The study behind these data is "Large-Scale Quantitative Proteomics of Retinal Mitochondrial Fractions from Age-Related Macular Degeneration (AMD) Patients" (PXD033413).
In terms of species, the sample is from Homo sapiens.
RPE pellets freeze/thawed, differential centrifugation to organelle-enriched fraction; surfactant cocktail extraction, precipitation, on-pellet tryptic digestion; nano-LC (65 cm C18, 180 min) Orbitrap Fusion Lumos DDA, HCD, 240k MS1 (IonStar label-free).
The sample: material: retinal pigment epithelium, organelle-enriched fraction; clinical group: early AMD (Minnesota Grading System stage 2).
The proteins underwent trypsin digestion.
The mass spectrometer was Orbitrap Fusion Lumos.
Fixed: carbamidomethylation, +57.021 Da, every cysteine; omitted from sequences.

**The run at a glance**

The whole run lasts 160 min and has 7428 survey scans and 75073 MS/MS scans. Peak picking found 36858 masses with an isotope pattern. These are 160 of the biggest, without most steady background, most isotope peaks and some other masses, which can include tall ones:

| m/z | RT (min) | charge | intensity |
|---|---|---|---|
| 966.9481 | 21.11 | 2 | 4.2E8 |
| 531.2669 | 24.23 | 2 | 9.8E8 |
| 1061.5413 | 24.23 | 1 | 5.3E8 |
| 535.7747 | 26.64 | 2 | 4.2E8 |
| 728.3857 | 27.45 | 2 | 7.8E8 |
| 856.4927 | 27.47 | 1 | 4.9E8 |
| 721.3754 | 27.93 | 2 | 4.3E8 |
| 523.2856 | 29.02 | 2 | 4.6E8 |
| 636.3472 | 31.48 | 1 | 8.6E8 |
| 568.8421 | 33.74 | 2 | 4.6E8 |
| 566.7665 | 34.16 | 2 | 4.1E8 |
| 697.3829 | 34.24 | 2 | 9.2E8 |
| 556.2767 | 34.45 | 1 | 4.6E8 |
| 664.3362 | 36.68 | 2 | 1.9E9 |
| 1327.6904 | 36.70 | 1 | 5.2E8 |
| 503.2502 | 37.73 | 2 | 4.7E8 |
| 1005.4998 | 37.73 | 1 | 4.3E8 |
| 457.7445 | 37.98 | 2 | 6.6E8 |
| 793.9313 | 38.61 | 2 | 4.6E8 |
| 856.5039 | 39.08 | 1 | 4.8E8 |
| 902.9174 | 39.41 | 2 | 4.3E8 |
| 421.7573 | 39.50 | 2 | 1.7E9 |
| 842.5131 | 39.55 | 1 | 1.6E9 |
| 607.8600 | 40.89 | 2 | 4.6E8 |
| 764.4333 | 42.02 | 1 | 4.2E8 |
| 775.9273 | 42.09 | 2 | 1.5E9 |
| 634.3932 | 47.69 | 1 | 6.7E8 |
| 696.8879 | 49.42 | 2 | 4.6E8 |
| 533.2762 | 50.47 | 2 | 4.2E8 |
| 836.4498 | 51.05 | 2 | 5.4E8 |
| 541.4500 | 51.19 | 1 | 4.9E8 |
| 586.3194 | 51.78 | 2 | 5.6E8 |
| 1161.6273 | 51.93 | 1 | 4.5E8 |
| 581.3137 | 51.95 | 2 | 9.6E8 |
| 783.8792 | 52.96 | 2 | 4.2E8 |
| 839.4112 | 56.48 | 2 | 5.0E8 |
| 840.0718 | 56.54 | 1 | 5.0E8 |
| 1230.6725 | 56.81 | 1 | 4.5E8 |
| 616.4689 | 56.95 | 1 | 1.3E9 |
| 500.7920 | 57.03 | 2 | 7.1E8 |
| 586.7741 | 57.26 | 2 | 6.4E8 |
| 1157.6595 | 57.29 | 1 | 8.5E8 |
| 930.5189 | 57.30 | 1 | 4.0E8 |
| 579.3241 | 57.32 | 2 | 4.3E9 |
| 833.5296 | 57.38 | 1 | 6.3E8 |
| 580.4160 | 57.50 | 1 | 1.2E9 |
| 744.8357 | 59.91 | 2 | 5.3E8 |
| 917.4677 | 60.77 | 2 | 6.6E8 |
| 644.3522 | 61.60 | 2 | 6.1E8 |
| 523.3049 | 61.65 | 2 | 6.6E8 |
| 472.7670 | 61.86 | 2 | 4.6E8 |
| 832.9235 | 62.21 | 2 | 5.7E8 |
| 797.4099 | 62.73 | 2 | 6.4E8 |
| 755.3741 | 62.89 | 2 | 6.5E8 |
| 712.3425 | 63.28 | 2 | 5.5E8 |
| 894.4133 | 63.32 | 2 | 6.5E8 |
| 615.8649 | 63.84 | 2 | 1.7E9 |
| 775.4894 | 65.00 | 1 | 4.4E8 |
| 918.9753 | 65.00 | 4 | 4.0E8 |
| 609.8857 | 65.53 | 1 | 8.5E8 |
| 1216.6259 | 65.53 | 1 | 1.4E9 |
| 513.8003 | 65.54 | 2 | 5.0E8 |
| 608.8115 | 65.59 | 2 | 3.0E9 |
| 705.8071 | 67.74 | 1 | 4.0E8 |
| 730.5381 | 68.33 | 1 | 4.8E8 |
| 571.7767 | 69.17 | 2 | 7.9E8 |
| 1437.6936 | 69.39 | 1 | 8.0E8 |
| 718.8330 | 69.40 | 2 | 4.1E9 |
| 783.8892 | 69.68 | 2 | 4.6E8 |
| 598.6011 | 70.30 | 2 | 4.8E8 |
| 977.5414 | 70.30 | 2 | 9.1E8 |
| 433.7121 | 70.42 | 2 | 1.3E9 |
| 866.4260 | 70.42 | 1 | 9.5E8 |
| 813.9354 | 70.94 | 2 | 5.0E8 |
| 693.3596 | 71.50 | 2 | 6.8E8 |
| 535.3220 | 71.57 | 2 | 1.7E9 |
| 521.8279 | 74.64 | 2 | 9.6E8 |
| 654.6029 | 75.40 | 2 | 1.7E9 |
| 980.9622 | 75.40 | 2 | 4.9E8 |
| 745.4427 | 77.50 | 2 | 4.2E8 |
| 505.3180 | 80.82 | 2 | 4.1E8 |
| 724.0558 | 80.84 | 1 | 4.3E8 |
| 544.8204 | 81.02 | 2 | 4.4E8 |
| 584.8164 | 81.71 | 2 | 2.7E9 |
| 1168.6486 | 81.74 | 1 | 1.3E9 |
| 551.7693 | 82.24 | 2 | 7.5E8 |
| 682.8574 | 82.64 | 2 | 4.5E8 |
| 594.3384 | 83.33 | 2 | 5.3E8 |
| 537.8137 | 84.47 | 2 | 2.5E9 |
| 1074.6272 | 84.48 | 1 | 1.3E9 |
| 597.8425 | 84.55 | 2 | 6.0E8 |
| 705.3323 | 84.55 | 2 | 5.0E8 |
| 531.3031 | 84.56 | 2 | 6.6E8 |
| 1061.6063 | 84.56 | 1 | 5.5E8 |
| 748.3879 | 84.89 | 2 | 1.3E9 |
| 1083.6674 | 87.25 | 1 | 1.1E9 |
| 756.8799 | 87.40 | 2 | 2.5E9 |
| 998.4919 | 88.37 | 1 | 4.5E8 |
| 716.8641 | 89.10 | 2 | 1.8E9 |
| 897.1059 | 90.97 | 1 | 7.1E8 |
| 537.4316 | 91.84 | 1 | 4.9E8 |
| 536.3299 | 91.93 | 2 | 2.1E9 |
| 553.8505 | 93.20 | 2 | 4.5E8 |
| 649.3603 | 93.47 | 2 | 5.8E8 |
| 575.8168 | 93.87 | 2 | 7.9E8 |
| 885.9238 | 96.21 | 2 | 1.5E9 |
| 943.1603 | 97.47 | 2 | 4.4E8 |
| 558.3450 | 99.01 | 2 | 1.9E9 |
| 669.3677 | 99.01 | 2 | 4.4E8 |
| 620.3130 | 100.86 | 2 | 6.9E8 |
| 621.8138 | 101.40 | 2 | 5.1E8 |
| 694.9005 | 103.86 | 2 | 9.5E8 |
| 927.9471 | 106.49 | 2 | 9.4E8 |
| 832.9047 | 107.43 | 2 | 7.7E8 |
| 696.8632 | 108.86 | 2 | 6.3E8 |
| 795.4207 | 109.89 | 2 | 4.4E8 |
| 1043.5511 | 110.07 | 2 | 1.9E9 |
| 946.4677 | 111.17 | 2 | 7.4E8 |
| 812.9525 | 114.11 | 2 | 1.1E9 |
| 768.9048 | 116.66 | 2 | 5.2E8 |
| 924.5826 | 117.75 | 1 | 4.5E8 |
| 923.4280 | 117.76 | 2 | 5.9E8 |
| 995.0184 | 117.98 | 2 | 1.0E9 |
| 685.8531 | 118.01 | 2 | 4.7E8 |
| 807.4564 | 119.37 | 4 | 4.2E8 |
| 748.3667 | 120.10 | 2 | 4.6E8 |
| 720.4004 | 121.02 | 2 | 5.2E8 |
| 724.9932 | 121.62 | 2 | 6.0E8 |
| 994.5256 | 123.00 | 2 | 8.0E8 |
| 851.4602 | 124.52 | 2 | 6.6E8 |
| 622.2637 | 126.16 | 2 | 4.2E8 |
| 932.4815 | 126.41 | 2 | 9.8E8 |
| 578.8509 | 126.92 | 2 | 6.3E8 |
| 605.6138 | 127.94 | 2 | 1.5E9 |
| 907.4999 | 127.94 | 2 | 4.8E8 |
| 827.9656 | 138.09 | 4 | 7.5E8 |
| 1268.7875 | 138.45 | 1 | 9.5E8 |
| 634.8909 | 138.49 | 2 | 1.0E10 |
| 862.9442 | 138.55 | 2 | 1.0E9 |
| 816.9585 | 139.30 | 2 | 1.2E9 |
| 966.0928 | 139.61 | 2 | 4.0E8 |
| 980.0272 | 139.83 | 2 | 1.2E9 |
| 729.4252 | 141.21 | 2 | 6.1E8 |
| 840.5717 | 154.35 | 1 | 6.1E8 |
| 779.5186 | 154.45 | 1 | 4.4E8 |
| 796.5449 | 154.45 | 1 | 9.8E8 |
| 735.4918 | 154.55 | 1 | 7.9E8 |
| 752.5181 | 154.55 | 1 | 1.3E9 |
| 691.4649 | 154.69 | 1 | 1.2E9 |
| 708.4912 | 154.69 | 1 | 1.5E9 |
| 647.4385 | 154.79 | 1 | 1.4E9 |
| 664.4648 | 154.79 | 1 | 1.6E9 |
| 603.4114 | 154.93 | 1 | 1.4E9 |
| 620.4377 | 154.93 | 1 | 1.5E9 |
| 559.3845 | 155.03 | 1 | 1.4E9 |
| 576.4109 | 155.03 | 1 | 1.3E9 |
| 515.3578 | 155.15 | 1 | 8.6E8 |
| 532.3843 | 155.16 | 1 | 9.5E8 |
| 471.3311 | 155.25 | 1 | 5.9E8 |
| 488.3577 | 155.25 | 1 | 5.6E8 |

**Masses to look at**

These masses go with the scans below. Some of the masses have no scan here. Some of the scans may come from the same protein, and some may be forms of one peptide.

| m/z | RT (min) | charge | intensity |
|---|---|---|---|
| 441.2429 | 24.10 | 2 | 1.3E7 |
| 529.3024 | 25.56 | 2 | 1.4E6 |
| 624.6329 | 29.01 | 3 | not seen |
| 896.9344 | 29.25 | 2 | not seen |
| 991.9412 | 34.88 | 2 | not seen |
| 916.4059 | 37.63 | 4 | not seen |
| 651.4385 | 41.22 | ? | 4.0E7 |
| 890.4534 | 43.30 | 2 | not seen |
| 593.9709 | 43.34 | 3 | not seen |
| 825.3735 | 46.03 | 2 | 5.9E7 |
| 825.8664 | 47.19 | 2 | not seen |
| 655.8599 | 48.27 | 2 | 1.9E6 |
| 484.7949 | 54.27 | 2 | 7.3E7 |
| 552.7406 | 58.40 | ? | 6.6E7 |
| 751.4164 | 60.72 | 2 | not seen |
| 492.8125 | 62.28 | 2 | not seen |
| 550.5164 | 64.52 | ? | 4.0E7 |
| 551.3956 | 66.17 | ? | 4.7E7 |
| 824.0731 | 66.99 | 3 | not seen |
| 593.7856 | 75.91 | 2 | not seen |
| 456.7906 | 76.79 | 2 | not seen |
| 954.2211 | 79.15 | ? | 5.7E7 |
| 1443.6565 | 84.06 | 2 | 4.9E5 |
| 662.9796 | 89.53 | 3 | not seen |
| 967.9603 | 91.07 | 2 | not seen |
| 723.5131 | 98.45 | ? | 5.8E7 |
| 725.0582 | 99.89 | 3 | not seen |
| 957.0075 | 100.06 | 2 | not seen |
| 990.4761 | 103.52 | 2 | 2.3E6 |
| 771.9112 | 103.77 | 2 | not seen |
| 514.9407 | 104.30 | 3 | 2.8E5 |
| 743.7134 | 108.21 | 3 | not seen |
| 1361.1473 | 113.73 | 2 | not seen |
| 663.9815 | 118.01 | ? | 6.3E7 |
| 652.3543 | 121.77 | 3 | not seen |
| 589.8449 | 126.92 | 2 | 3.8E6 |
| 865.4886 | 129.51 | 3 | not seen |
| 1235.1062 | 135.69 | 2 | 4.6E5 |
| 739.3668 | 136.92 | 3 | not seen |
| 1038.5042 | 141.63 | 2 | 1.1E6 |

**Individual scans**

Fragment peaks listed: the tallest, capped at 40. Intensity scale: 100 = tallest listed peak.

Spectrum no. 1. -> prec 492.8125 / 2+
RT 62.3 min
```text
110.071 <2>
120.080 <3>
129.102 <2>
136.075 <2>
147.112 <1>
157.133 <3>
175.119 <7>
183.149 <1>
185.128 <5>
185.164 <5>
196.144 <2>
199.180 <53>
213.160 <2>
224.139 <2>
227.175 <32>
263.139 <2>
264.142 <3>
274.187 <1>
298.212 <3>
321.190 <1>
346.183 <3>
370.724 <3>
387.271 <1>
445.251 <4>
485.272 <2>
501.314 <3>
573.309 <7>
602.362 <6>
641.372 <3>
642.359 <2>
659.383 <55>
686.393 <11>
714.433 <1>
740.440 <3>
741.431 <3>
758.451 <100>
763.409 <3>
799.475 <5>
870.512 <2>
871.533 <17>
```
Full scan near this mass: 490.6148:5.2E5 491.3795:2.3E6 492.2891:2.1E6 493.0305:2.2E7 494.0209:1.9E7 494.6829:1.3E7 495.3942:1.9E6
Labelled peaks:
y1+: 175.119
int. LV-CO: 185.164
a2+: 199.180
int. LV: 213.160
b2+: 227.175
y2+: 274.187
y6-H2O++: 321.190
y7-H2O++: 370.724
y3+: 387.271
y4+: 501.314
y5+: 602.362
y6-H2O+: 641.372
y6-NH3+: 642.359
y6+: 659.383
y7-H2O+: 740.440
y7-NH3+: 741.431
y7+: 758.451
y8+: 871.533
Putative peptide: ILVGTNLVR
Confidence: 0.99
Source protein: Vacuolar protein sorting-associated protein 35 (VPS35, Q96QK1)

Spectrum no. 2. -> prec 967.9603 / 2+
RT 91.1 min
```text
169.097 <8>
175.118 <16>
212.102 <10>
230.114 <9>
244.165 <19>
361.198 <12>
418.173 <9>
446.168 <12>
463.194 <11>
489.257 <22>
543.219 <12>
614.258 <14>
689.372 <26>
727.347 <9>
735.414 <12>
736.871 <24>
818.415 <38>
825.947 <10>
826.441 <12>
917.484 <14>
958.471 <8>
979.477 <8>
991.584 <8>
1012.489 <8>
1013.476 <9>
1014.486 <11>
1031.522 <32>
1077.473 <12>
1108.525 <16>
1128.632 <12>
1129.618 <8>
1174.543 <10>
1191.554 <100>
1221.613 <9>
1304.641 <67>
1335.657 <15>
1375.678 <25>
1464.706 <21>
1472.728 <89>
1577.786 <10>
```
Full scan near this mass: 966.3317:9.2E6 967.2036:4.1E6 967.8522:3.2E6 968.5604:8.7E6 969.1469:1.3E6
Labelled peaks:
int. PA: 169.097
y1+: 175.118
int. NP: 212.102
y2+: 361.198
b4-NH3+: 446.168
b4+: 463.194
y3+: 489.257
b5-NH3+: 543.219
b6-NH3+: 614.258
y5+: 689.372
b7-NH3+: 727.347
y12++: 736.871
y6+: 818.415
y7+: 917.484
y8+: 1031.522
y9+: 1191.554
y10+: 1304.641
y11+: 1375.678
y12+: 1472.728
Putative peptide: FSNNPALCNVESIQWR
Confidence: 0.99
Source protein: Epidermal growth factor receptor (EGFR, P00533)

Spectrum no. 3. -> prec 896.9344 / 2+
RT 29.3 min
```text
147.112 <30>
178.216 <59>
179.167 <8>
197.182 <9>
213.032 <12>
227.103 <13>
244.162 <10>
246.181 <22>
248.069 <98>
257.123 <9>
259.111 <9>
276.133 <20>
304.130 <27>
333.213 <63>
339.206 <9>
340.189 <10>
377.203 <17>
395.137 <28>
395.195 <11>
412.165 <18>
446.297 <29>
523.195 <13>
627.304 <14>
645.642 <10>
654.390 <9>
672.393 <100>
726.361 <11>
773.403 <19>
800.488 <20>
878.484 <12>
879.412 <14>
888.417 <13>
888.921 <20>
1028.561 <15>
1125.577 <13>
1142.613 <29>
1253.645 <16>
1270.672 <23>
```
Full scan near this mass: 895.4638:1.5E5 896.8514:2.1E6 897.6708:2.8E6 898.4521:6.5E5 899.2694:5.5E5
Labelled peaks:
y1+: 147.112
int. PE: 227.103
y2+: 246.181
b2+: 248.069
int. QQ: 257.123
int. FQ: 276.133
y3+: 333.213
int. PEI: 340.189
b3+: 395.137
y4+: 446.297
b4+: 523.195
y6+: 672.393
y13++: 773.403
y7+: 800.488
prec-NH3++: 888.417
prec-NH3++ M+1: 888.921
y9+: 1028.561
y10+: 1142.613
y11-NH3+: 1253.645
y11+: 1270.672
Putative peptide: SCFQQNNNKPEISVK
Confidence: 0.99
Source protein: Utrophin (UTRN, P46939)

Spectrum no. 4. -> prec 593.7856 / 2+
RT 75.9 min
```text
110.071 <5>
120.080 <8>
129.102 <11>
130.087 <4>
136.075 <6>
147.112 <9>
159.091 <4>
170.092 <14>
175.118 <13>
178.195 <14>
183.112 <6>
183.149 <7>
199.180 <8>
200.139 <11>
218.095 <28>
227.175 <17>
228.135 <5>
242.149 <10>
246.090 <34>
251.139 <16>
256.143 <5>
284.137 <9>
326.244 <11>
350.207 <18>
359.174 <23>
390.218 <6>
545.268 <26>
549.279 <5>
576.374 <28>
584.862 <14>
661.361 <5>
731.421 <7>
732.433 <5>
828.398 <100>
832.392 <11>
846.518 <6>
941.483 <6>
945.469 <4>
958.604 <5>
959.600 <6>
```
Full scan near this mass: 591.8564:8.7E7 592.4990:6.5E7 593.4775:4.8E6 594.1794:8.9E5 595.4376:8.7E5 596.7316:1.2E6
Labelled peaks:
imm. W: 159.091
y1+: 175.118
a2+: 218.095
b2+: 246.090
int. PW-CO: 256.143
int. PW: 284.137
b3+: 359.174
y5+: 545.268
y7+: 828.398
y8+: 941.483
Putative peptide: NMIPWPASDR
Confidence: 0.90
Source protein: Semaphorin-4A (SEMA4A, Q9H3S1)

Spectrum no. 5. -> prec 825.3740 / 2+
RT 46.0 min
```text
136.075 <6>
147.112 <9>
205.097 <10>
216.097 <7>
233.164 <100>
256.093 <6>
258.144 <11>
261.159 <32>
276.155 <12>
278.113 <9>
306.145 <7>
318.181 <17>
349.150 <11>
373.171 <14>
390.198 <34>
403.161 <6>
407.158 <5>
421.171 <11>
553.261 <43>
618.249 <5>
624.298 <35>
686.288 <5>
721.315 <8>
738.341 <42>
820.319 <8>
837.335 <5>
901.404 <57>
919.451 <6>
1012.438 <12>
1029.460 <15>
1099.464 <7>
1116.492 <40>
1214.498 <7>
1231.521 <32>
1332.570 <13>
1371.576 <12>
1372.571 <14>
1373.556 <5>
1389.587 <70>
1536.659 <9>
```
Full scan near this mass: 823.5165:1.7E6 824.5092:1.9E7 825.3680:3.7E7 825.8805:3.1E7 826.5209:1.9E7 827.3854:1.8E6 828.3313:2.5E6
Labelled peaks:
imm. Y: 136.075
y1+: 147.112
int. FG: 205.097
int. SQ: 216.097
a2+: 233.164
y2-H2O+: 258.144
b2+: 261.159
y2+: 276.155
int. YN: 278.113
int. FGT: 306.145
b3+: 318.181
int. YNA: 349.150
y3-NH3+: 373.171
y3+: 390.198
int. YNE: 407.158
int. FGTD: 421.171
y4+: 553.261
y5+: 624.298
y12-H2O++: 686.288
y6-NH3+: 721.315
y6+: 738.341
y7+: 901.404
y8-NH3+: 1012.438
y8+: 1029.460
y9-NH3+: 1099.464
y9+: 1116.492
y10-NH3+: 1214.498
y10+: 1231.521
y11+: 1332.570
y12-H2O+: 1371.576
y12-NH3+: 1372.571
y12+: 1389.587
y13+: 1536.659
Putative peptide: IFGTDSQYNAYNEK
Confidence: 0.99
Source protein: Methylsterol monooxygenase 1 (MSMO1, Q15800)

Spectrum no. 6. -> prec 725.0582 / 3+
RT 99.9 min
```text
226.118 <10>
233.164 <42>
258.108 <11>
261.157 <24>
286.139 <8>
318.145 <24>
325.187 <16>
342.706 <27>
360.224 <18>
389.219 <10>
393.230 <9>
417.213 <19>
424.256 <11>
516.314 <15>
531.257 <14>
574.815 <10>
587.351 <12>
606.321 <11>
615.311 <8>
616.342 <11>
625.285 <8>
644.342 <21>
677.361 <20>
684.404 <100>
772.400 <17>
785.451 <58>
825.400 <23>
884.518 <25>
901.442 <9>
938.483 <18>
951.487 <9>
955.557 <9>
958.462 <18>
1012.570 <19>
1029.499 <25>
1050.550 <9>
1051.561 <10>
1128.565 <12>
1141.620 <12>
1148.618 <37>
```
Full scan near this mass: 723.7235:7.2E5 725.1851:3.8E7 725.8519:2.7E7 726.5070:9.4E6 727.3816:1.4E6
Labelled peaks:
int. PAG: 226.118
a2+: 233.164
int. QE: 258.108
b2+: 261.157
int. PGY: 318.145
int. PAGV: 325.187
y7++: 342.706
y3+: 360.224
y8++: 393.230
int. PGYV: 417.213
int. PAGVV: 424.256
y5+: 516.314
int. PGYVGG: 531.257
y6+: 587.351
b6+: 677.361
y7+: 684.404
y8+: 785.451
y9+: 884.518
y10+: 955.557
y11+: 1012.570
y12+: 1141.620
Putative peptide: FLPGYVGGIQEGAVTPAGVVNK
Confidence: 0.99
Source protein: 7-dehydrocholesterol reductase (DHCR7, Q9UBM7)
Looks chimeric with: GASSPLITVFTDDK, charge 2, m/z 725.87; its peaks: y5+ 625.285, y7+ 825.400, y8+ 938.483, y9+ 1051.561, y10+ 1148.618

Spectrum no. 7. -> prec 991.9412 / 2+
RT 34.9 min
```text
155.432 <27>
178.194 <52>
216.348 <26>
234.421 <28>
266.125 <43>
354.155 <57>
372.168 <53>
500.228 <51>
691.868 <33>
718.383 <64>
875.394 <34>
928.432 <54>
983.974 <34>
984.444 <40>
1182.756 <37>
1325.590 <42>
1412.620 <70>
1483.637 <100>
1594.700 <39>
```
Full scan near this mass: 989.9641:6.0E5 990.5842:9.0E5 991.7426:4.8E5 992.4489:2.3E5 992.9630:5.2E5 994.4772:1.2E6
Labelled peaks:
int. HQ: 266.125
b3-H2O+: 354.155
b3+: 372.168
b4+: 500.228
y6+: 718.383
y11+: 1325.590
y12+: 1412.620
y13+: 1483.637
y14-NH3+: 1594.700
Putative peptide: FSHQASGFQCDLTTNNR
Confidence: 0.90
Source protein: Poly(A) RNA polymerase, mitochondrial (MTPAP, Q9NVV4)

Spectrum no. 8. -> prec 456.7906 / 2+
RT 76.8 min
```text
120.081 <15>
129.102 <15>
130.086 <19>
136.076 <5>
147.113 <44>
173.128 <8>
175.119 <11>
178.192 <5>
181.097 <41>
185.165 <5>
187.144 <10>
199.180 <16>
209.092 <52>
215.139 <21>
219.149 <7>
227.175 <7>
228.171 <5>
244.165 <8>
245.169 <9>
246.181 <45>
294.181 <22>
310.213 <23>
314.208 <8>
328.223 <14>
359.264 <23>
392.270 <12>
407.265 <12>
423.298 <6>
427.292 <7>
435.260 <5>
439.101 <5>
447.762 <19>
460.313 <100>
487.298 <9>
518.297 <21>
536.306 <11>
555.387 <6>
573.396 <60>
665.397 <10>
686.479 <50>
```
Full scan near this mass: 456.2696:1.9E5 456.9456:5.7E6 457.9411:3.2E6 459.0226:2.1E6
Labelled peaks:
y1-H2O+: 129.102
y1-NH3+: 130.086
y1+: 147.113
int. LT-CO: 187.144
int. LL-CO: 199.180
b2-H2O+: 209.092
int. LT: 215.139
int. LL: 227.175
y2-H2O+: 228.171
y2+: 246.181
int. LLT-H2O: 310.213
int. TLV: 314.208
int. LLT: 328.223
y3+: 359.264
y7++: 392.270
int. LTLV: 427.292
b4-H2O+: 435.260
y4+: 460.313
b5-H2O+: 536.306
y5-H2O+: 555.387
y5+: 573.396
y6+: 686.479
Putative peptide: EPLLTLVK
Confidence: 0.99
Source protein: 26S proteasome non-ATPase regulatory subunit 2 (PSMD2, Q13200)

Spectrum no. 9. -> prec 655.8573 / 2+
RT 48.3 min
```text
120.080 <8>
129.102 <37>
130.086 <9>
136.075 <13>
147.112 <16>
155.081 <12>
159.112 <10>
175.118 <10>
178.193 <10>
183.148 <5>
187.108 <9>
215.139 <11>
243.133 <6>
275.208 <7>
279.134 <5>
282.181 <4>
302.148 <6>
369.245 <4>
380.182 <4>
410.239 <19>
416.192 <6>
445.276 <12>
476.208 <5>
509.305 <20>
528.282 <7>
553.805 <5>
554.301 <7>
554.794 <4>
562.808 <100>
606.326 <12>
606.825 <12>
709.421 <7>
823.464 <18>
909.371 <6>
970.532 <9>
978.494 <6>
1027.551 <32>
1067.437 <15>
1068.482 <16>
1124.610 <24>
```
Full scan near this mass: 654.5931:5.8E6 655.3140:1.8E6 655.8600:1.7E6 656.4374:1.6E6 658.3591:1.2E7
Labelled peaks:
imm. F: 120.080
y1-H2O+: 129.102
y1-NH3+: 130.086
y1+: 147.112
int. PG: 155.081
a2+: 159.112
b2+: 187.108
y2+: 275.208
int. PGF: 302.148
int. PGFN: 416.192
y4+: 509.305
y10-H2O++: 553.805
y10-NH3++: 554.301
y10++: 562.808
y11++: 606.326
y11++ M+1: 606.825
y6+: 709.421
y7+: 823.464
y8+: 970.532
y9+: 1027.551
y10+: 1124.610
Putative peptide: VSPGFNSLSFKK
Confidence: 0.99
Source protein: TLC domain-containing protein 4 (TLCD4, Q96MV1)

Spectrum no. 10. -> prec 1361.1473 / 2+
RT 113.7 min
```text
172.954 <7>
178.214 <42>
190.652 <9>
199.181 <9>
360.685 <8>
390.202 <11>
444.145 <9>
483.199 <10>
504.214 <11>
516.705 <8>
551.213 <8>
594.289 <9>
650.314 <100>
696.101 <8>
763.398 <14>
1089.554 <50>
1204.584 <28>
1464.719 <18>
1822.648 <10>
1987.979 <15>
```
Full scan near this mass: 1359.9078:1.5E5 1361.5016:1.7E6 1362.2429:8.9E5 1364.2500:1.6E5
Labelled peaks:
a2+: 199.181
y3+: 390.202
y5+: 650.314
y6+: 763.398
y9+: 1089.554
y10+: 1204.584
Putative peptide: IIESYEGNSYTFIDPTQLPYNEK
Confidence: 0.90
Source protein: Macrophage colony-stimulating factor 1 receptor (CSF1R, P07333)

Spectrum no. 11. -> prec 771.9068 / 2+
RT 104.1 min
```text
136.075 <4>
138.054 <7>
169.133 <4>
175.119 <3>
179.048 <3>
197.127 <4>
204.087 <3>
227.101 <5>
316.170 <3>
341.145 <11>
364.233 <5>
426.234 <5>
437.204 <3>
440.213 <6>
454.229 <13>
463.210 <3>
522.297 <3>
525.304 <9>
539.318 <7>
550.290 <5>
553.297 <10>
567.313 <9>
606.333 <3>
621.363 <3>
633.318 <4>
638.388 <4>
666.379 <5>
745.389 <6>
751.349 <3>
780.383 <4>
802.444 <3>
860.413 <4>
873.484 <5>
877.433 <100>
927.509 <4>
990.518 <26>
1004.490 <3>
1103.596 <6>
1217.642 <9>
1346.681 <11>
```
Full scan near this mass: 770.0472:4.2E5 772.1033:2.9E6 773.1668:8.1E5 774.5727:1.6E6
Labelled peaks:
a2+: 169.133
y1+: 175.119
b2+: 197.127
int. PE: 227.101
int. PEN: 341.145
b4+: 440.213
int. PENL: 454.229
y3+: 463.210
a5+: 525.304
b5+: 553.297
int. PENLL: 567.313
y5+: 633.318
a6+: 638.388
b6+: 666.379
y6+: 780.383
y7-NH3+: 860.413
y7+: 877.433
y8+: 990.518
y9+: 1103.596
y10+: 1217.642
y11+: 1346.681
Putative peptide: VPENLLPFAVQCR
Confidence: 0.99
Source protein: Ubiquitin conjugation factor E4 A (UBE4A, Q14139)

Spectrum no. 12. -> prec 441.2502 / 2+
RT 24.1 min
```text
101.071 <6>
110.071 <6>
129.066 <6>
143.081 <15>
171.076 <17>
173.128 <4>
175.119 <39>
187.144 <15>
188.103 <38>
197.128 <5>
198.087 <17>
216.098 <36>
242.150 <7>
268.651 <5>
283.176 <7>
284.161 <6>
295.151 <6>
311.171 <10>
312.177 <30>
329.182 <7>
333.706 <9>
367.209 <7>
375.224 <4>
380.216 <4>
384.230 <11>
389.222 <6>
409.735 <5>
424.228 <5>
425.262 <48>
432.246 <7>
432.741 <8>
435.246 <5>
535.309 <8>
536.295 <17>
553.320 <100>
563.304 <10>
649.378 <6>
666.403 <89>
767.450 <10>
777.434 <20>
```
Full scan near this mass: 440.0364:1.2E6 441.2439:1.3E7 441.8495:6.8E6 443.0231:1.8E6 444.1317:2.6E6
Labelled peaks:
imm. Q: 101.071
imm. H: 110.071
y1+: 175.119
a2+: 188.103
b2-H2O+: 198.087
b2+: 216.098
int. LQ: 242.150
y4-NH3++: 268.651
y2-NH3+: 295.151
b3-H2O+: 311.171
y2+: 312.177
b3+: 329.182
y5++: 333.706
y6-H2O++: 375.224
y6++: 384.230
y3+: 425.262
prec-H2O++: 432.246
prec-NH3++: 432.741
y4-H2O+: 535.309
y4-NH3+: 536.295
y4+: 553.320
y5-NH3+: 649.378
y5+: 666.403
y6+: 767.450
Putative peptide: NTLQLHR
Confidence: 0.99
Source protein: Large ribosomal subunit protein eL15 (RPL15, P61313)

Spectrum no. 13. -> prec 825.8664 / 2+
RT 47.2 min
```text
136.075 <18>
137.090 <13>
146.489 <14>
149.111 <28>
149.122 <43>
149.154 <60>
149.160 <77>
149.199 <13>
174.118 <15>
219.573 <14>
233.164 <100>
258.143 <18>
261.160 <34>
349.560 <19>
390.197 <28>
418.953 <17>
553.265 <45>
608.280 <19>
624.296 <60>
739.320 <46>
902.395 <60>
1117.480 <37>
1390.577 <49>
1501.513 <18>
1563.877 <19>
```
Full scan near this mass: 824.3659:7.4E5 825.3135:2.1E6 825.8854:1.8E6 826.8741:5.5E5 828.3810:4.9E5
Compared with scan 5, this peptide measures about 0.98 Da heavier. Recurring here: scan 5's b2+, y3+, y4+ and y5+. Shifted by that mass: that scan's y6+ to 739.320, y7+ to 902.395, y9+ to 1117.480, y12+ to 1390.577.
Labelled peaks:
imm. Y: 136.075
a2+: 233.164
y2-H2O+: 258.143
b2+: 261.160
y3+: 390.197
y4+: 553.265
y5+: 624.296
y6+: 739.320
y7+: 902.395
y9+: 1117.480
y12+: 1390.577
Putative peptide: IFGTDSQYN[Deamidated]AYNEK
Confidence: 0.99
Source protein: Methylsterol monooxygenase 1 (MSMO1, Q15800)

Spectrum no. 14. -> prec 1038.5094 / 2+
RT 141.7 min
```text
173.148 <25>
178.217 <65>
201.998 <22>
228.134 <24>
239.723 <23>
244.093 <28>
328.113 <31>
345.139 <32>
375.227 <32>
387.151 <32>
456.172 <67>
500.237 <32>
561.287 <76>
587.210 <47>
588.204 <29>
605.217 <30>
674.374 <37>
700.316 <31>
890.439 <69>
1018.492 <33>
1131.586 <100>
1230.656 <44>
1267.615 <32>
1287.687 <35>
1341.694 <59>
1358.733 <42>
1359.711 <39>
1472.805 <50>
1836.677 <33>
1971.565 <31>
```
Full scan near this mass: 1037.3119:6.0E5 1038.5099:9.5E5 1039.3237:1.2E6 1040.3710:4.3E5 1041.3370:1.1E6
Labelled peaks:
int. QV: 228.134
int. DQ: 244.093
b3-H2O+: 328.113
int. TDQ: 345.139
y3+: 375.227
b4-H2O+: 456.172
y5+: 561.287
b5-H2O+: 587.210
b5-NH3+: 588.204
b5+: 605.217
y6+: 674.374
y8+: 890.439
y9+: 1018.492
y10+: 1131.586
y11+: 1230.656
y12-NH3+: 1341.694
y12+: 1358.733
Putative peptide: ETDQMLQVLQESLGELDK
Confidence: 0.99
Source protein: Utrophin (UTRN, P46939)

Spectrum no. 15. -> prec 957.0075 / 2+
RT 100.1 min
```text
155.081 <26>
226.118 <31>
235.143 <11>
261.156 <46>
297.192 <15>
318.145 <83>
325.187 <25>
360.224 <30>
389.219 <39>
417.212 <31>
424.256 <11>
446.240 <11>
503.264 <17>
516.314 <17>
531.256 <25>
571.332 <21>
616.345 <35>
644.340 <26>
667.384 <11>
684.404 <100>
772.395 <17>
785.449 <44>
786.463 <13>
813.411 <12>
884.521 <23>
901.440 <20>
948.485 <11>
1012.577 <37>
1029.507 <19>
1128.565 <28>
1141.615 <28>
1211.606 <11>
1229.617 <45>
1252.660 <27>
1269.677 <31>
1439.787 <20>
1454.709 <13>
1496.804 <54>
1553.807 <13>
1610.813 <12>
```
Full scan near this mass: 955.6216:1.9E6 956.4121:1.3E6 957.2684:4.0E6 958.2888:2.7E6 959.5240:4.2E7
Compared with scan 6, this peptide measures about 260.15 Da lighter. Shared peaks include that scan's y3+, y5+, y7+, y8+, y9+, y11+ and y12+. Shifted by that mass: scan 6's b6+ to 417.212 (b4+ here).
Labelled peaks:
b2+: 155.081
int. PAG: 226.118
y2+: 261.156
b3+: 318.145
int. PAGV: 325.187
y3+: 360.224
a4+: 389.219
b4+: 417.212
int. PAGVV: 424.256
a6+: 503.264
y5+: 516.314
b6+: 531.256
a7+: 616.345
b7+: 644.340
y7-NH3+: 667.384
y7+: 684.404
b8+: 772.395
y8+: 785.449
y9+: 884.521
b9+: 901.440
y11+: 1012.577
b11+: 1029.507
b12+: 1128.565
y12+: 1141.615
b13-H2O+: 1211.606
b13+: 1229.617
y13-NH3+: 1252.660
y13+: 1269.677
y15+: 1439.787
y16+: 1496.804
b17+: 1553.807
Putative peptide: PGYVGGIQEGAVTPAGVVNK
Confidence: 0.99
Source protein: 7-dehydrocholesterol reductase (DHCR7, Q9UBM7)

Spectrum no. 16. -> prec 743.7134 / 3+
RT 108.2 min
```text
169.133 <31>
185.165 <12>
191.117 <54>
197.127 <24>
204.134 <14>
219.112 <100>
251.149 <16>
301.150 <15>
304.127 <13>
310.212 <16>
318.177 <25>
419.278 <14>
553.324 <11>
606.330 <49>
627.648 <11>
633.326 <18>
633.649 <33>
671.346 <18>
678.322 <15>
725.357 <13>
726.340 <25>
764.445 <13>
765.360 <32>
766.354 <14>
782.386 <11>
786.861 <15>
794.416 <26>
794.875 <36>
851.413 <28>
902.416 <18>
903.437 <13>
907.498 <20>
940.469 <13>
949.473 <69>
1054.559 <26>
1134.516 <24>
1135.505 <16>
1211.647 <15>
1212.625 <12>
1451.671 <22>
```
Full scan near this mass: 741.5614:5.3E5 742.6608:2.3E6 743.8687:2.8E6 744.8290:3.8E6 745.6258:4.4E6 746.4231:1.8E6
Labelled peaks:
int. PV-CO: 169.133
a2+: 191.117
int. PV: 197.127
y2+: 204.134
b2+: 219.112
int. LH: 251.149
y3-NH3+: 301.150
int. LPV: 310.212
y3+: 318.177
y6+: 678.322
y13++: 726.340
y7+: 765.360
y14++: 794.875
y15++: 851.413
y8+: 902.416
y17-H2O++: 940.469
y17++: 949.473
y13+: 1451.671
Putative peptide: FALPVLHGFITMHSCSINGK
Confidence: 0.99
Source protein: Phosphatidylinositol-3-phosphatase SAC1 (SACM1L, Q9NTJ5)

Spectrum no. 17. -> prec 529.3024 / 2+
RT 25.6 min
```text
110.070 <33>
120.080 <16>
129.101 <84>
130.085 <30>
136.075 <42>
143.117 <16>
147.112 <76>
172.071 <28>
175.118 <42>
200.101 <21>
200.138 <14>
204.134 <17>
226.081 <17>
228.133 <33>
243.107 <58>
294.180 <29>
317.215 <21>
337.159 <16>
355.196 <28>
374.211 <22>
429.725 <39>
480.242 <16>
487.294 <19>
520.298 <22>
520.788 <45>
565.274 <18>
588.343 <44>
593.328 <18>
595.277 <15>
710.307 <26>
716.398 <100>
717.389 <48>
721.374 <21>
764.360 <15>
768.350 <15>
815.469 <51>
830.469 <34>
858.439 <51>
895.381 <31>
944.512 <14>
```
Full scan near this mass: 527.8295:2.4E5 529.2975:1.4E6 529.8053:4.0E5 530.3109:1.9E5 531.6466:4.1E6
Labelled peaks:
y1-H2O+: 129.101
y1-NH3+: 130.085
y1+: 147.112
a2+: 200.138
y2+: 204.134
b2+: 228.133
y3+: 317.215
prec-H2O++: 520.298
prec-NH3++: 520.788
y6+: 717.389
y7+: 830.469
Putative peptide: QVIREDLGK
Confidence: 0.90
Alternatives: NLIEVRADK, probability 0.05
Another sequence also explains some of the peaks.
Source protein: AarF domain-containing protein kinase 1 (ADCK1, Q86TW2)

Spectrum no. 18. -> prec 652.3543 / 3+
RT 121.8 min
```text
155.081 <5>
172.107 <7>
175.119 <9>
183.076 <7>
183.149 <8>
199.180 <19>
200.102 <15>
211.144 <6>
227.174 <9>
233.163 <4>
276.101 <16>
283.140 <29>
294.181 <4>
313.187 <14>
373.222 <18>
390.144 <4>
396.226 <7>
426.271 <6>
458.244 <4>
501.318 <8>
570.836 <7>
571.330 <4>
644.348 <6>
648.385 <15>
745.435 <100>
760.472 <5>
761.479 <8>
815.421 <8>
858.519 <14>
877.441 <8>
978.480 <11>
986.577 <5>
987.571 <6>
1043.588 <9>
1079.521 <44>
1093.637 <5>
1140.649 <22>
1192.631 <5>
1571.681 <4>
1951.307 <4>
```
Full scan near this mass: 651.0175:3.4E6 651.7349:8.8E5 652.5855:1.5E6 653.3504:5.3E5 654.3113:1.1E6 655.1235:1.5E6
Labelled peaks:
int. PG: 155.081
a2+: 172.107
y1+: 175.119
b2-NH3+: 183.076
int. LP-CO: 183.149
int. LL-CO: 199.180
b2+: 200.102
int. LP: 211.144
int. LL: 227.174
int. QPG: 283.140
b3+: 313.187
y6++: 373.222
int. CTQ: 390.144
int. PGQL: 396.226
b4+: 426.271
y4+: 501.318
y10++: 570.836
y5+: 648.385
y6+: 745.435
b7+: 815.421
y7+: 858.519
y8+: 986.577
y8+ M+1: 987.571
y9+: 1043.588
b10-H2O+: 1079.521
y10+: 1140.649
b11-H2O+: 1192.631
Putative peptide: AQLLCTQPGQLPFNVIR
Confidence: 0.99
Source protein: Semaphorin-4A (SEMA4A, Q9H3S1)

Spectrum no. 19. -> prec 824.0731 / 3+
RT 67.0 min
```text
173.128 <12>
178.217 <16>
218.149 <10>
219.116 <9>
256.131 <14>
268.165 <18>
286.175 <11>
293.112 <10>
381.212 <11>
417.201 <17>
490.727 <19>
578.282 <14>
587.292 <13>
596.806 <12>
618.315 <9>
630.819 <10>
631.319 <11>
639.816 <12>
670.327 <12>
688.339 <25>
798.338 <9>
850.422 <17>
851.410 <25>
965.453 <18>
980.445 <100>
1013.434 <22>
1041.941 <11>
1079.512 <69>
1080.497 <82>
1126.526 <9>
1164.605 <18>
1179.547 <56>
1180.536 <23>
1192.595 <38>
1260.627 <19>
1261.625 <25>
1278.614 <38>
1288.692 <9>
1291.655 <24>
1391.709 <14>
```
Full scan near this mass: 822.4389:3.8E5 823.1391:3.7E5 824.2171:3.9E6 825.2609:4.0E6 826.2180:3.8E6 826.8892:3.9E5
Labelled peaks:
int. YE: 293.112
b7-H2O++: 417.201
b8++: 490.727
y5+: 578.282
b5+: 587.292
b10++: 596.806
y12++: 639.816
b6-H2O+: 670.327
b6+: 688.339
y8+: 850.422
b7+: 851.410
y9+: 965.453
b8+: 980.445
b9+: 1079.512
a10+: 1164.605
y11+: 1179.547
b10+: 1192.595
y12+: 1278.614
b11+: 1291.655
y13+: 1391.709
Putative peptide: RDPAFTYEVIVVDDGSKDQTSK
Confidence: 0.99
Source protein: Dolichyl-phosphate beta-glucosyltransferase (ALG5, Q9Y673)

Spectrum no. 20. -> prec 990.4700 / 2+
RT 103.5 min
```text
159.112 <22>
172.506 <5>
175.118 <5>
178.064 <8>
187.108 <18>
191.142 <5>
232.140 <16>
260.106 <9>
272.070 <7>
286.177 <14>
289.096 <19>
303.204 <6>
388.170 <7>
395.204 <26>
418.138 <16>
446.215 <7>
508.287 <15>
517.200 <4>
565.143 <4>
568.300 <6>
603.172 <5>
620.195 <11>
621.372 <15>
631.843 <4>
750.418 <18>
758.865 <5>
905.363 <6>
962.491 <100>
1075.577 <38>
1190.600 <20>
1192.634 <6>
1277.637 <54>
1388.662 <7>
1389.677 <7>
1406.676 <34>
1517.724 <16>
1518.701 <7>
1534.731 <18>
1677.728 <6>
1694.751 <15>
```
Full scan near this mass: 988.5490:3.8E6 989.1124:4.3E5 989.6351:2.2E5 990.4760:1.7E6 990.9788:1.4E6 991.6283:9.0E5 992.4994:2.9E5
Labelled peaks:
a2+: 159.112
y1+: 175.118
b2+: 187.108
y2+: 232.140
int. VC: 260.106
b3+: 286.177
int. CQ: 289.096
y3+: 395.204
int. CQE: 418.138
y4+: 508.287
int. PDELL: 568.300
y5+: 621.372
y6+: 750.418
y13-H2O++: 758.865
b8+: 905.363
y8+: 962.491
y9+: 1075.577
y10+: 1190.600
y11+: 1277.637
y12-H2O+: 1388.662
y12-H2O+ M+1: 1389.677
y12+: 1406.676
y13-NH3+: 1517.724
y13+: 1534.731
y14-NH3+: 1677.728
y14+: 1694.751
Putative peptide: SVVCQESDLPDELLYGR
Confidence: 0.99
Source protein: LanC-like protein 2 (LANCL2, Q9NS86)

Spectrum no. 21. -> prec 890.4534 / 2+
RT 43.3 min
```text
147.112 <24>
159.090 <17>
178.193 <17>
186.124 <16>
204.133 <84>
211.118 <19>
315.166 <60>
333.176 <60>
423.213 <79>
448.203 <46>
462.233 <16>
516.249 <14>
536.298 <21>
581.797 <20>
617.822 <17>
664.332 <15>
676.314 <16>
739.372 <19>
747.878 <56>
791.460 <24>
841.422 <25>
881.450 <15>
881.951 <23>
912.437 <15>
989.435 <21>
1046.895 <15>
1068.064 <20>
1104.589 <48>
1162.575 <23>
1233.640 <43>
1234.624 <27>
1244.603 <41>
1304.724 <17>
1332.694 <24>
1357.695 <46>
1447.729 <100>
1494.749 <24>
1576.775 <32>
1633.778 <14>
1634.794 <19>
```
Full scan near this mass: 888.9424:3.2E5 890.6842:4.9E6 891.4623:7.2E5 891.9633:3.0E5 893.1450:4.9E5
Labelled peaks:
y1+: 147.112
imm. W: 159.090
y2-H2O+: 186.124
y2+: 204.133
y3-H2O+: 315.166
y3+: 333.176
b3+: 423.213
y4+: 448.203
b4+: 536.298
y6+: 676.314
y13-NH3++: 739.372
y13++: 747.878
b6+: 791.460
prec-H2O++: 881.450
prec-NH3++: 881.951
y9+: 989.435
b9+: 1104.589
b10+: 1233.640
y11+: 1244.603
b11+: 1332.694
y12+: 1357.695
b12+: 1447.729
y13+: 1494.749
b13+: 1576.775
b14+: 1633.778
b14+ M+1: 1634.794
Putative peptide: VWHLVRPTDEVDEGK
Confidence: 0.99
Source protein: Plexin-B2 (PLXNB2, O15031)

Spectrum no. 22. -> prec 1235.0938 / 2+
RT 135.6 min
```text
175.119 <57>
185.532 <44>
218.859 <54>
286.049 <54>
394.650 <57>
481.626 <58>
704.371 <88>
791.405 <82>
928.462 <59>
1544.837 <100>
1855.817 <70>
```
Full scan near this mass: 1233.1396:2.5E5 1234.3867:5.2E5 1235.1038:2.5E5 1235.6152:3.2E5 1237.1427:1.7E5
Labelled peaks:
y1+: 175.119
y6+: 704.371
y7+: 791.405
y8+: 928.462
Putative peptide: DTGSGGSVTYFLQNLHSPFAVDR with an M+1 precursor
Confidence: 0.60
Source protein: Cadherin-related family member 1 (CDHR1, Q96JP9), if the peptide is right

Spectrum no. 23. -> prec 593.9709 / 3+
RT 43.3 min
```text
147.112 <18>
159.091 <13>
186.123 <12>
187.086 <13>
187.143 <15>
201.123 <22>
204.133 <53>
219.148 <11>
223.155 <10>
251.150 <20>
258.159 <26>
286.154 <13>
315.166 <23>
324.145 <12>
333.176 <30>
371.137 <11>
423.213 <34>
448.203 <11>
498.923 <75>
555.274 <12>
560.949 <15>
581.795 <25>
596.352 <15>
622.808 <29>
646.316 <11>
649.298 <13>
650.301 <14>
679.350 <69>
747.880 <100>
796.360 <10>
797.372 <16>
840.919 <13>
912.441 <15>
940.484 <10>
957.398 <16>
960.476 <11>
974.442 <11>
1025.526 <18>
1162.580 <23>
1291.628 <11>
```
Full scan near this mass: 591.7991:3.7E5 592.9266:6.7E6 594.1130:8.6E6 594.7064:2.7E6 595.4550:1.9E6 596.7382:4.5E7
Same neutral mass as scan 21, at another charge and at about the same time. The peaks in common include scan 21's b3+, y1+, y2+, y3+, y4+ and y13++.
Labelled peaks:
y1+: 147.112
imm. W: 159.091
y2-H2O+: 186.123
y2+: 204.133
int. HL-CO: 223.155
int. HL: 251.150
a2+: 258.159
b2+: 286.154
y3-H2O+: 315.166
int. WH: 324.145
y3+: 333.176
b3+: 423.213
y4+: 448.203
y13+++: 498.923
y14+++: 560.949
y11++: 622.808
y12++: 679.350
y13++: 747.880
y14++: 840.919
Putative peptide: VWHLVRPTDEVDEGK
Confidence: 0.99
Source protein: Plexin-B2 (PLXNB2, O15031)

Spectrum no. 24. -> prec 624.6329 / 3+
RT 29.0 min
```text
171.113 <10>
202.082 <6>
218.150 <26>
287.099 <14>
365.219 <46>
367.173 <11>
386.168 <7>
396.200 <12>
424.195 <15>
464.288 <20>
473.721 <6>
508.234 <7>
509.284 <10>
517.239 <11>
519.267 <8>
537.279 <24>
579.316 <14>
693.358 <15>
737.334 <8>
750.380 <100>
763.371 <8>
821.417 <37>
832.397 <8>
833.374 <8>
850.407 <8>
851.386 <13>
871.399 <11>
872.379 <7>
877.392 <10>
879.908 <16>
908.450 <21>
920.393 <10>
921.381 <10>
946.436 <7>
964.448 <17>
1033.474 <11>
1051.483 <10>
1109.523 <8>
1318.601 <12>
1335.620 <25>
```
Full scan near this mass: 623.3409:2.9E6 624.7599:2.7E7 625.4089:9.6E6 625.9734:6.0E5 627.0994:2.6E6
Labelled peaks:
b2+: 171.113
int. SN: 202.082
y2+: 218.150
int. GND: 287.099
y3+: 365.219
int. TQH: 367.173
int. GNDV: 386.168
int. GTQH: 424.195
y4+: 464.288
b9-H2O++: 473.721
a5+: 509.284
b10-H2O++: 517.239
b5-H2O+: 519.267
b5+: 537.279
y5+: 579.316
y6+: 693.358
y7+: 750.380
b7+: 763.371
y8+: 821.417
b8-H2O+: 832.397
b8-NH3+: 833.374
b8+: 850.407
y17-NH3++: 871.399
y17++: 879.908
y9+: 908.450
b9-H2O+: 946.436
b9+: 964.448
b10-H2O+: 1033.474
b10+: 1051.483
y11+: 1109.523
y13-NH3+: 1318.601
y13+: 1335.620
Putative peptide: LGTQHPESNSAGNDVFAK
Confidence: 0.99
Source protein: Chloride intracellular channel protein 6 (CLIC6, Q96NY7)

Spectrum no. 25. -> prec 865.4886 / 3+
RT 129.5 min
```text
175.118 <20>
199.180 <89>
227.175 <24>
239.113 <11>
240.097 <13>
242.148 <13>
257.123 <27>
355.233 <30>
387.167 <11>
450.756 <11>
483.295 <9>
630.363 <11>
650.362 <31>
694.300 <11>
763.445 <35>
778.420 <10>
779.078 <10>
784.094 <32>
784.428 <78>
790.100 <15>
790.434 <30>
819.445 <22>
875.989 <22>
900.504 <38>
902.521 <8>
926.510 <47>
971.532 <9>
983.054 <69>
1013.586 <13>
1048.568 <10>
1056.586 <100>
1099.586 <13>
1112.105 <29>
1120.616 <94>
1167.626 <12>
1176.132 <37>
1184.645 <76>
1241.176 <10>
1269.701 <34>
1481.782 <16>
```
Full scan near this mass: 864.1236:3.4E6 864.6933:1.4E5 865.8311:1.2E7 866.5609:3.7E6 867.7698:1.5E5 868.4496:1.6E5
Labelled peaks:
y1+: 175.118
a2+: 199.180
b2+: 227.175
int. IQ: 242.148
int. QQ: 257.123
b3+: 355.233
y7++: 450.756
b4+: 483.295
b5+: 630.363
y5+: 650.362
y6+: 763.445
y19+++: 790.100
y19+++ M+1: 790.434
y13++: 819.445
y14++: 875.989
y7+: 900.504
y15++: 926.510
y16++: 983.054
y8+: 1013.586
y17++: 1056.586
y18-NH3++: 1112.105
y18++: 1120.616
y19-NH3++: 1176.132
y19++: 1184.645
y20++: 1241.176
y10+: 1269.701
y12+: 1481.782
Putative peptide: LIQQFLTLRPDQQLHIFNTLR
Confidence: 0.99
Source protein: Phosphatidate cytidylyltransferase 2 (CDS2, O95674)

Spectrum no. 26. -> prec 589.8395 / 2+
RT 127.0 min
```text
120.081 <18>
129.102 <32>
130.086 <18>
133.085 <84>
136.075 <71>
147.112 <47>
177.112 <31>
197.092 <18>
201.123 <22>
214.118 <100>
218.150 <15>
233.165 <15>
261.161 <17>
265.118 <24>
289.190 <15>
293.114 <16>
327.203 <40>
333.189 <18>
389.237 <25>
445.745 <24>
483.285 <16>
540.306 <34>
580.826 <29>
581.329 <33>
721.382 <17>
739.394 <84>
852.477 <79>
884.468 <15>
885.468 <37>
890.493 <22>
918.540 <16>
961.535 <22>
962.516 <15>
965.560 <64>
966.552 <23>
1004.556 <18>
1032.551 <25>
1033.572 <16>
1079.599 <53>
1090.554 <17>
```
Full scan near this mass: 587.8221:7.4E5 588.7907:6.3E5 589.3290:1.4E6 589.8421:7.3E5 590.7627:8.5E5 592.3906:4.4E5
Labelled peaks:
y1-H2O+: 129.102
y1-NH3+: 130.086
y1+: 147.112
b2-NH3+: 197.092
y2-NH3+: 201.123
b2+: 214.118
y2+: 218.150
y3+: 289.190
b3+: 327.203
y9++: 483.285
y10++: 540.306
prec-H2O++: 580.826
prec-NH3++: 581.329
y7-H2O+: 721.382
y7+: 739.394
y8+: 852.477
b8+: 890.493
b9+: 961.535
y9+: 965.560
y10+: 1079.599
Putative peptide: VNLLSVLEAAK, carrying a sodium ion in place of a proton (+21.982 Da) at an undetermined site
Confidence: 0.90
Source protein: Peroxiredoxin-like 2A (PRXL2A, Q9BRX8)

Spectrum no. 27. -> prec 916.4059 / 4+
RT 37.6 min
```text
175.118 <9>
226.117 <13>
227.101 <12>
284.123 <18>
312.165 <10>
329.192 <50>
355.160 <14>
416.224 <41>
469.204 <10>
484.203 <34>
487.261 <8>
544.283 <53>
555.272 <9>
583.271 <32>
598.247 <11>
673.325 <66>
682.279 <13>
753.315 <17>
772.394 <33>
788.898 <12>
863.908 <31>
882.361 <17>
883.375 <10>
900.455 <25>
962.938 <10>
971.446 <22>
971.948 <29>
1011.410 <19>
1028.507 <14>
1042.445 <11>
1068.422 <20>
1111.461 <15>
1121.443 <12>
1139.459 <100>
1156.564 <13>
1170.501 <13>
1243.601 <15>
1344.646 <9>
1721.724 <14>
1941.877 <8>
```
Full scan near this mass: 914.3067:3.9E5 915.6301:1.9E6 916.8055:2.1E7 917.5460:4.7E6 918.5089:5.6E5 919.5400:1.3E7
Labelled peaks:
y1+: 175.118
int. PQ: 226.117
int. PE: 227.101
int. PEG: 284.123
y3-NH3+: 312.165
y3+: 329.192
int. EGAP: 355.160
y4+: 416.224
int. PQGGE: 469.204
int. PEGAE: 484.203
y5+: 487.261
y6+: 544.283
int. PEGAEV: 583.271
int. PQGGEE: 598.247
y7+: 673.325
b7+: 682.279
b8+: 753.315
y8+: 772.394
b9+: 882.361
y9+: 900.455
y20-NH3++: 962.938
y20++: 971.446
y20++ M+1: 971.948
y10+: 1028.507
b11+: 1068.422
a12+: 1111.461
b12-H2O+: 1121.443
b12+: 1139.459
y12+: 1156.564
y13+: 1243.601
y14+: 1344.646
b18+: 1721.724
y20+: 1941.877
Putative peptide: GAHGETEAEEGAPEGAEVPQGGEETSGAQQVEGASPGR
Confidence: 0.99
Source protein: Chloride intracellular channel protein 6 (CLIC6, Q96NY7)

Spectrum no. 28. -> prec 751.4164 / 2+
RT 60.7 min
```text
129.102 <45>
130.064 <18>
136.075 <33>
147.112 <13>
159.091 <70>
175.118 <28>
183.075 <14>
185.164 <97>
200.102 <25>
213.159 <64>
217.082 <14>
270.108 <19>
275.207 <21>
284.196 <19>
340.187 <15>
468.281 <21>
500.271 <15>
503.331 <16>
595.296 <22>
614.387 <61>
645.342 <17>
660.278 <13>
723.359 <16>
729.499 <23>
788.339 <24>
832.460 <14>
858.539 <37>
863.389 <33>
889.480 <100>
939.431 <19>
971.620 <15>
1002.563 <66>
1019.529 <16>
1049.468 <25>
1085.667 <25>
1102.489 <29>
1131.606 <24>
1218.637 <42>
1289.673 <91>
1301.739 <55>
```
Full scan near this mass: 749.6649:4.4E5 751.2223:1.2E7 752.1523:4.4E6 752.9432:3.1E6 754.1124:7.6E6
Labelled peaks:
y1-H2O+: 129.102
y1+: 147.112
a2+: 185.164
b2+: 213.159
int. SE: 217.082
y2+: 275.207
b3+: 284.196
int. PEL: 340.187
int. PELK: 468.281
b5+: 500.271
y5+: 614.387
y12++: 645.342
y7+: 832.460
y8+: 889.480
y9+: 1002.563
y10+: 1131.606
y11+: 1218.637
y12+: 1289.673
Putative peptide: VIASELGSMPELKK
Confidence: 0.99
Source protein: Leucine--tRNA ligase, cytoplasmic (LARS1, Q9P2J5)
Looks chimeric with: AQSENLELLSLKR, charge 2, m/z 750.92; its peaks: y1+ 175.118, b2+ 200.102, y4+ 503.331, y6+ 729.499, y7+ 858.539, y8+ 971.620, y9+ 1085.667, y11+ 1301.739

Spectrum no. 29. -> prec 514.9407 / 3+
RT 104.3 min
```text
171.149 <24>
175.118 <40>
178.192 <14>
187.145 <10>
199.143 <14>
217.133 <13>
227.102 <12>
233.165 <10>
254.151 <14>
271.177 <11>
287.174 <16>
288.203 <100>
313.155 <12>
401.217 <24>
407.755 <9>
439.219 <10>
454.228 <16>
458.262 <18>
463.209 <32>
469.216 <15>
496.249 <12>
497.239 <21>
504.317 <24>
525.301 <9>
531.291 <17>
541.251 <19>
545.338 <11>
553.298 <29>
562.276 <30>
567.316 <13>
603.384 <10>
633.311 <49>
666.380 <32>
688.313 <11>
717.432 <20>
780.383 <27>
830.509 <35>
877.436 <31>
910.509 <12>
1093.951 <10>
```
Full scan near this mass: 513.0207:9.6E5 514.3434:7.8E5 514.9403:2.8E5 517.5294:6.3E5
The same neutral mass as scan 11, in a different charge state and at about the same time. Shared peaks include that scan's b5+, b6+, y1+, y3+, y5+, y6+ and y7+.
Labelled peaks:
y1+: 175.118
y7++: 439.219
int. PENL: 454.228
y3+: 463.209
a5+: 525.301
b5+: 553.298
y4+: 562.276
int. PENLL: 567.316
y5+: 633.311
b6+: 666.380
y6+: 780.383
y7+: 877.436
b8+: 910.509
Putative peptide: VPENLLPFAVQCR
Confidence: 0.99
Source protein: Ubiquitin conjugation factor E4 A (UBE4A, Q14139)

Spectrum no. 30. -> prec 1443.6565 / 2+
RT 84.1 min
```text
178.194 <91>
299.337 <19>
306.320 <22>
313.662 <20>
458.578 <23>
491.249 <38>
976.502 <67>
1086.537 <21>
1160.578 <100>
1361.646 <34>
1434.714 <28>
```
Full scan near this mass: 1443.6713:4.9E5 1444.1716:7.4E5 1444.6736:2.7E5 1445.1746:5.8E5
Labelled peaks:
y5+: 491.249
y10+: 976.502
y12+: 1160.578
y14+: 1361.646
Putative peptide: LWTSASDQQMTEFSNPSPSTSISAEGK
Confidence: 0.60
Source protein: Nucleoporin NDC1 (NDC1, Q9BTX1), if the peptide is right

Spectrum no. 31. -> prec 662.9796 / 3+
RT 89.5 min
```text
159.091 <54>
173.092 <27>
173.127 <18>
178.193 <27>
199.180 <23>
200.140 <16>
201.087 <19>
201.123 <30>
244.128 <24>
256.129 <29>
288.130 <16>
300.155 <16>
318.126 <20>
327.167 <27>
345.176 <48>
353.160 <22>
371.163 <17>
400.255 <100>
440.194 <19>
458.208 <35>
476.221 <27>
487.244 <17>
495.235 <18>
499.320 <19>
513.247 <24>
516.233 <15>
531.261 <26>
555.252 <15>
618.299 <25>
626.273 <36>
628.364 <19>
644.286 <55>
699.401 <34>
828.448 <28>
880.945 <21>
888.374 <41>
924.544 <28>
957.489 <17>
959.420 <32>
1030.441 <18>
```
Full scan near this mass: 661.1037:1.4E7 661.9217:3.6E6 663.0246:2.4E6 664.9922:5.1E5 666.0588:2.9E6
Labelled peaks:
imm. W: 159.091
int. GEL: 300.155
b4+: 371.163
y4+: 400.255
y5+: 499.320
y6+: 628.364
y7+: 699.401
y8+: 828.448
b8+: 888.374
y9+: 957.489
b9+: 959.420
b10+: 1030.441
Putative peptide: SPGELAW[Dioxidation]DAAEEAEVPGVK
Confidence: 0.65
Source protein: Chloride intracellular channel protein 6 (CLIC6, Q96NY7), if the peptide is right

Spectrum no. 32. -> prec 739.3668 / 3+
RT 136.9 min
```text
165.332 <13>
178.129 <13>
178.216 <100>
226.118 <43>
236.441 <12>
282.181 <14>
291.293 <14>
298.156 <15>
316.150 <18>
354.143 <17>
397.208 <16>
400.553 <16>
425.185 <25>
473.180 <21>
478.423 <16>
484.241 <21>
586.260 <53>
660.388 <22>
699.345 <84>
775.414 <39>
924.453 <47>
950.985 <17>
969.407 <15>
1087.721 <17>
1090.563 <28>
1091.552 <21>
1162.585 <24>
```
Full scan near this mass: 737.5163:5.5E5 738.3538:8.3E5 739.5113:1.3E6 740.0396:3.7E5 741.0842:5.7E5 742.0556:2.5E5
Labelled peaks:
int. DSL: 316.150
b4+: 473.180
b5+: 586.260
y6+: 660.388
b6+: 699.345
y7+: 775.414
b8+: 924.453
y10+: 1090.563
Putative peptide: N[Deamidated]GHYIIPQMADSLDLSELAK
Confidence: 0.85
Source protein: ARF GTPase-activating protein GIT1 (GIT1, Q9Y2X7)

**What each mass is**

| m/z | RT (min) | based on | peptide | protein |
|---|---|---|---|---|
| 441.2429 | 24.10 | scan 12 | NTLQLHR | RPL15 |
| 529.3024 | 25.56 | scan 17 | QVIREDLGK | ADCK1 |
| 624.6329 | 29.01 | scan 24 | LGTQHPESNSAGNDVFAK | CLIC6 |
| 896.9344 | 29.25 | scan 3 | SCFQQNNNKPEISVK | UTRN |
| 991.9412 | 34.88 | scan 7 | FSHQASGFQCDLTTNNR | MTPAP |
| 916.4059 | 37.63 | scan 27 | GAHGETEAEEGAPEGAEVPQGGEETSGAQQVEGASPGR | CLIC6 |
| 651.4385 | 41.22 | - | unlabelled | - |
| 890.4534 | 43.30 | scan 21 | VWHLVRPTDEVDEGK | PLXNB2 |
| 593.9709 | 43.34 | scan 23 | VWHLVRPTDEVDEGK | PLXNB2 |
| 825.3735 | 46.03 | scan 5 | IFGTDSQYNAYNEK | MSMO1 |
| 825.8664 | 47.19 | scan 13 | IFGTDSQYN[Deamidated]AYNEK | MSMO1 |
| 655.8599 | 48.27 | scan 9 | VSPGFNSLSFKK | TLCD4 |
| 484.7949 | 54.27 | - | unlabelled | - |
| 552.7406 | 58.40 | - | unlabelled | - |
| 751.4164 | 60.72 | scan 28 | VIASELGSMPELKK | LARS1 |
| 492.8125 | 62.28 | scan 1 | ILVGTNLVR | VPS35 |
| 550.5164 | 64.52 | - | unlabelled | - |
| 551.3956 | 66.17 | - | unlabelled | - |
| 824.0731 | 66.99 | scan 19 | RDPAFTYEVIVVDDGSKDQTSK | ALG5 |
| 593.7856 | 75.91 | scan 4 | NMIPWPASDR | SEMA4A |
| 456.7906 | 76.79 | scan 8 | EPLLTLVK | PSMD2 |
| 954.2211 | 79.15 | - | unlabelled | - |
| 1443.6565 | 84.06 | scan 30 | LWTSASDQQMTEFSNPSPSTSISAEGK (uncertain) | NDC1, if the peptide is right |
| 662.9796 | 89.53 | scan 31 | SPGELAW[Dioxidation]DAAEEAEVPGVK (uncertain) | CLIC6, if the peptide is right |
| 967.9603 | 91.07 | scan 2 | FSNNPALCNVESIQWR | EGFR |
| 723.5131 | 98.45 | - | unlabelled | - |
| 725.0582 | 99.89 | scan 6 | FLPGYVGGIQEGAVTPAGVVNK | DHCR7 |
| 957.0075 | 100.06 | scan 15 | PGYVGGIQEGAVTPAGVVNK | DHCR7 |
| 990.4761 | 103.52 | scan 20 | SVVCQESDLPDELLYGR | LANCL2 |
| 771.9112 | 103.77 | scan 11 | VPENLLPFAVQCR | UBE4A |
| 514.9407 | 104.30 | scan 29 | VPENLLPFAVQCR | UBE4A |
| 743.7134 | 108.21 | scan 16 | FALPVLHGFITMHSCSINGK | SACM1L |
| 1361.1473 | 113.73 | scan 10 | IIESYEGNSYTFIDPTQLPYNEK | CSF1R |
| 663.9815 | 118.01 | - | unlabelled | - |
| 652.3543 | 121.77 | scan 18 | AQLLCTQPGQLPFNVIR | SEMA4A |
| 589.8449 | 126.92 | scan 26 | VNLLSVLEAAK, carrying a sodium ion in place of a proton (+21.982 Da) at an undetermined site | PRXL2A |
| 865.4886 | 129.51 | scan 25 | LIQQFLTLRPDQQLHIFNTLR | CDS2 |
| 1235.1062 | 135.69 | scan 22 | DTGSGGSVTYFLQNLHSPFAVDR with an M+1 precursor (uncertain) | CDHR1, if the peptide is right |
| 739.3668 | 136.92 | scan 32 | N[Deamidated]GHYIIPQMADSLDLSELAK | GIT1 |
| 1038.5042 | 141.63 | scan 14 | ETDQMLQVLQESLGELDK | UTRN |

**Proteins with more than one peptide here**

- Scans 3 and 14: 2 peptides of Utrophin (UTRN, P46939). These scans cover residues 1341-1358 and 3022-3036 of its 3433 residues.
- Scans 4 and 18: 2 peptides of Semaphorin-4A (SEMA4A, Q9H3S1). These scans cover residues 99-108 and 289-305 of its 761 residues.
- Scans 6 and 15: 2 peptides of 7-dehydrocholesterol reductase (DHCR7, Q9UBM7). These scans cover residues 121-142 of its 475 residues.
- Scans 24 and 27: 2 peptides of Chloride intracellular channel protein 6 (CLIC6, Q96NY7). These scans cover residues 78-115 and 559-576 of its 704 residues. Scan 31 may belong here too.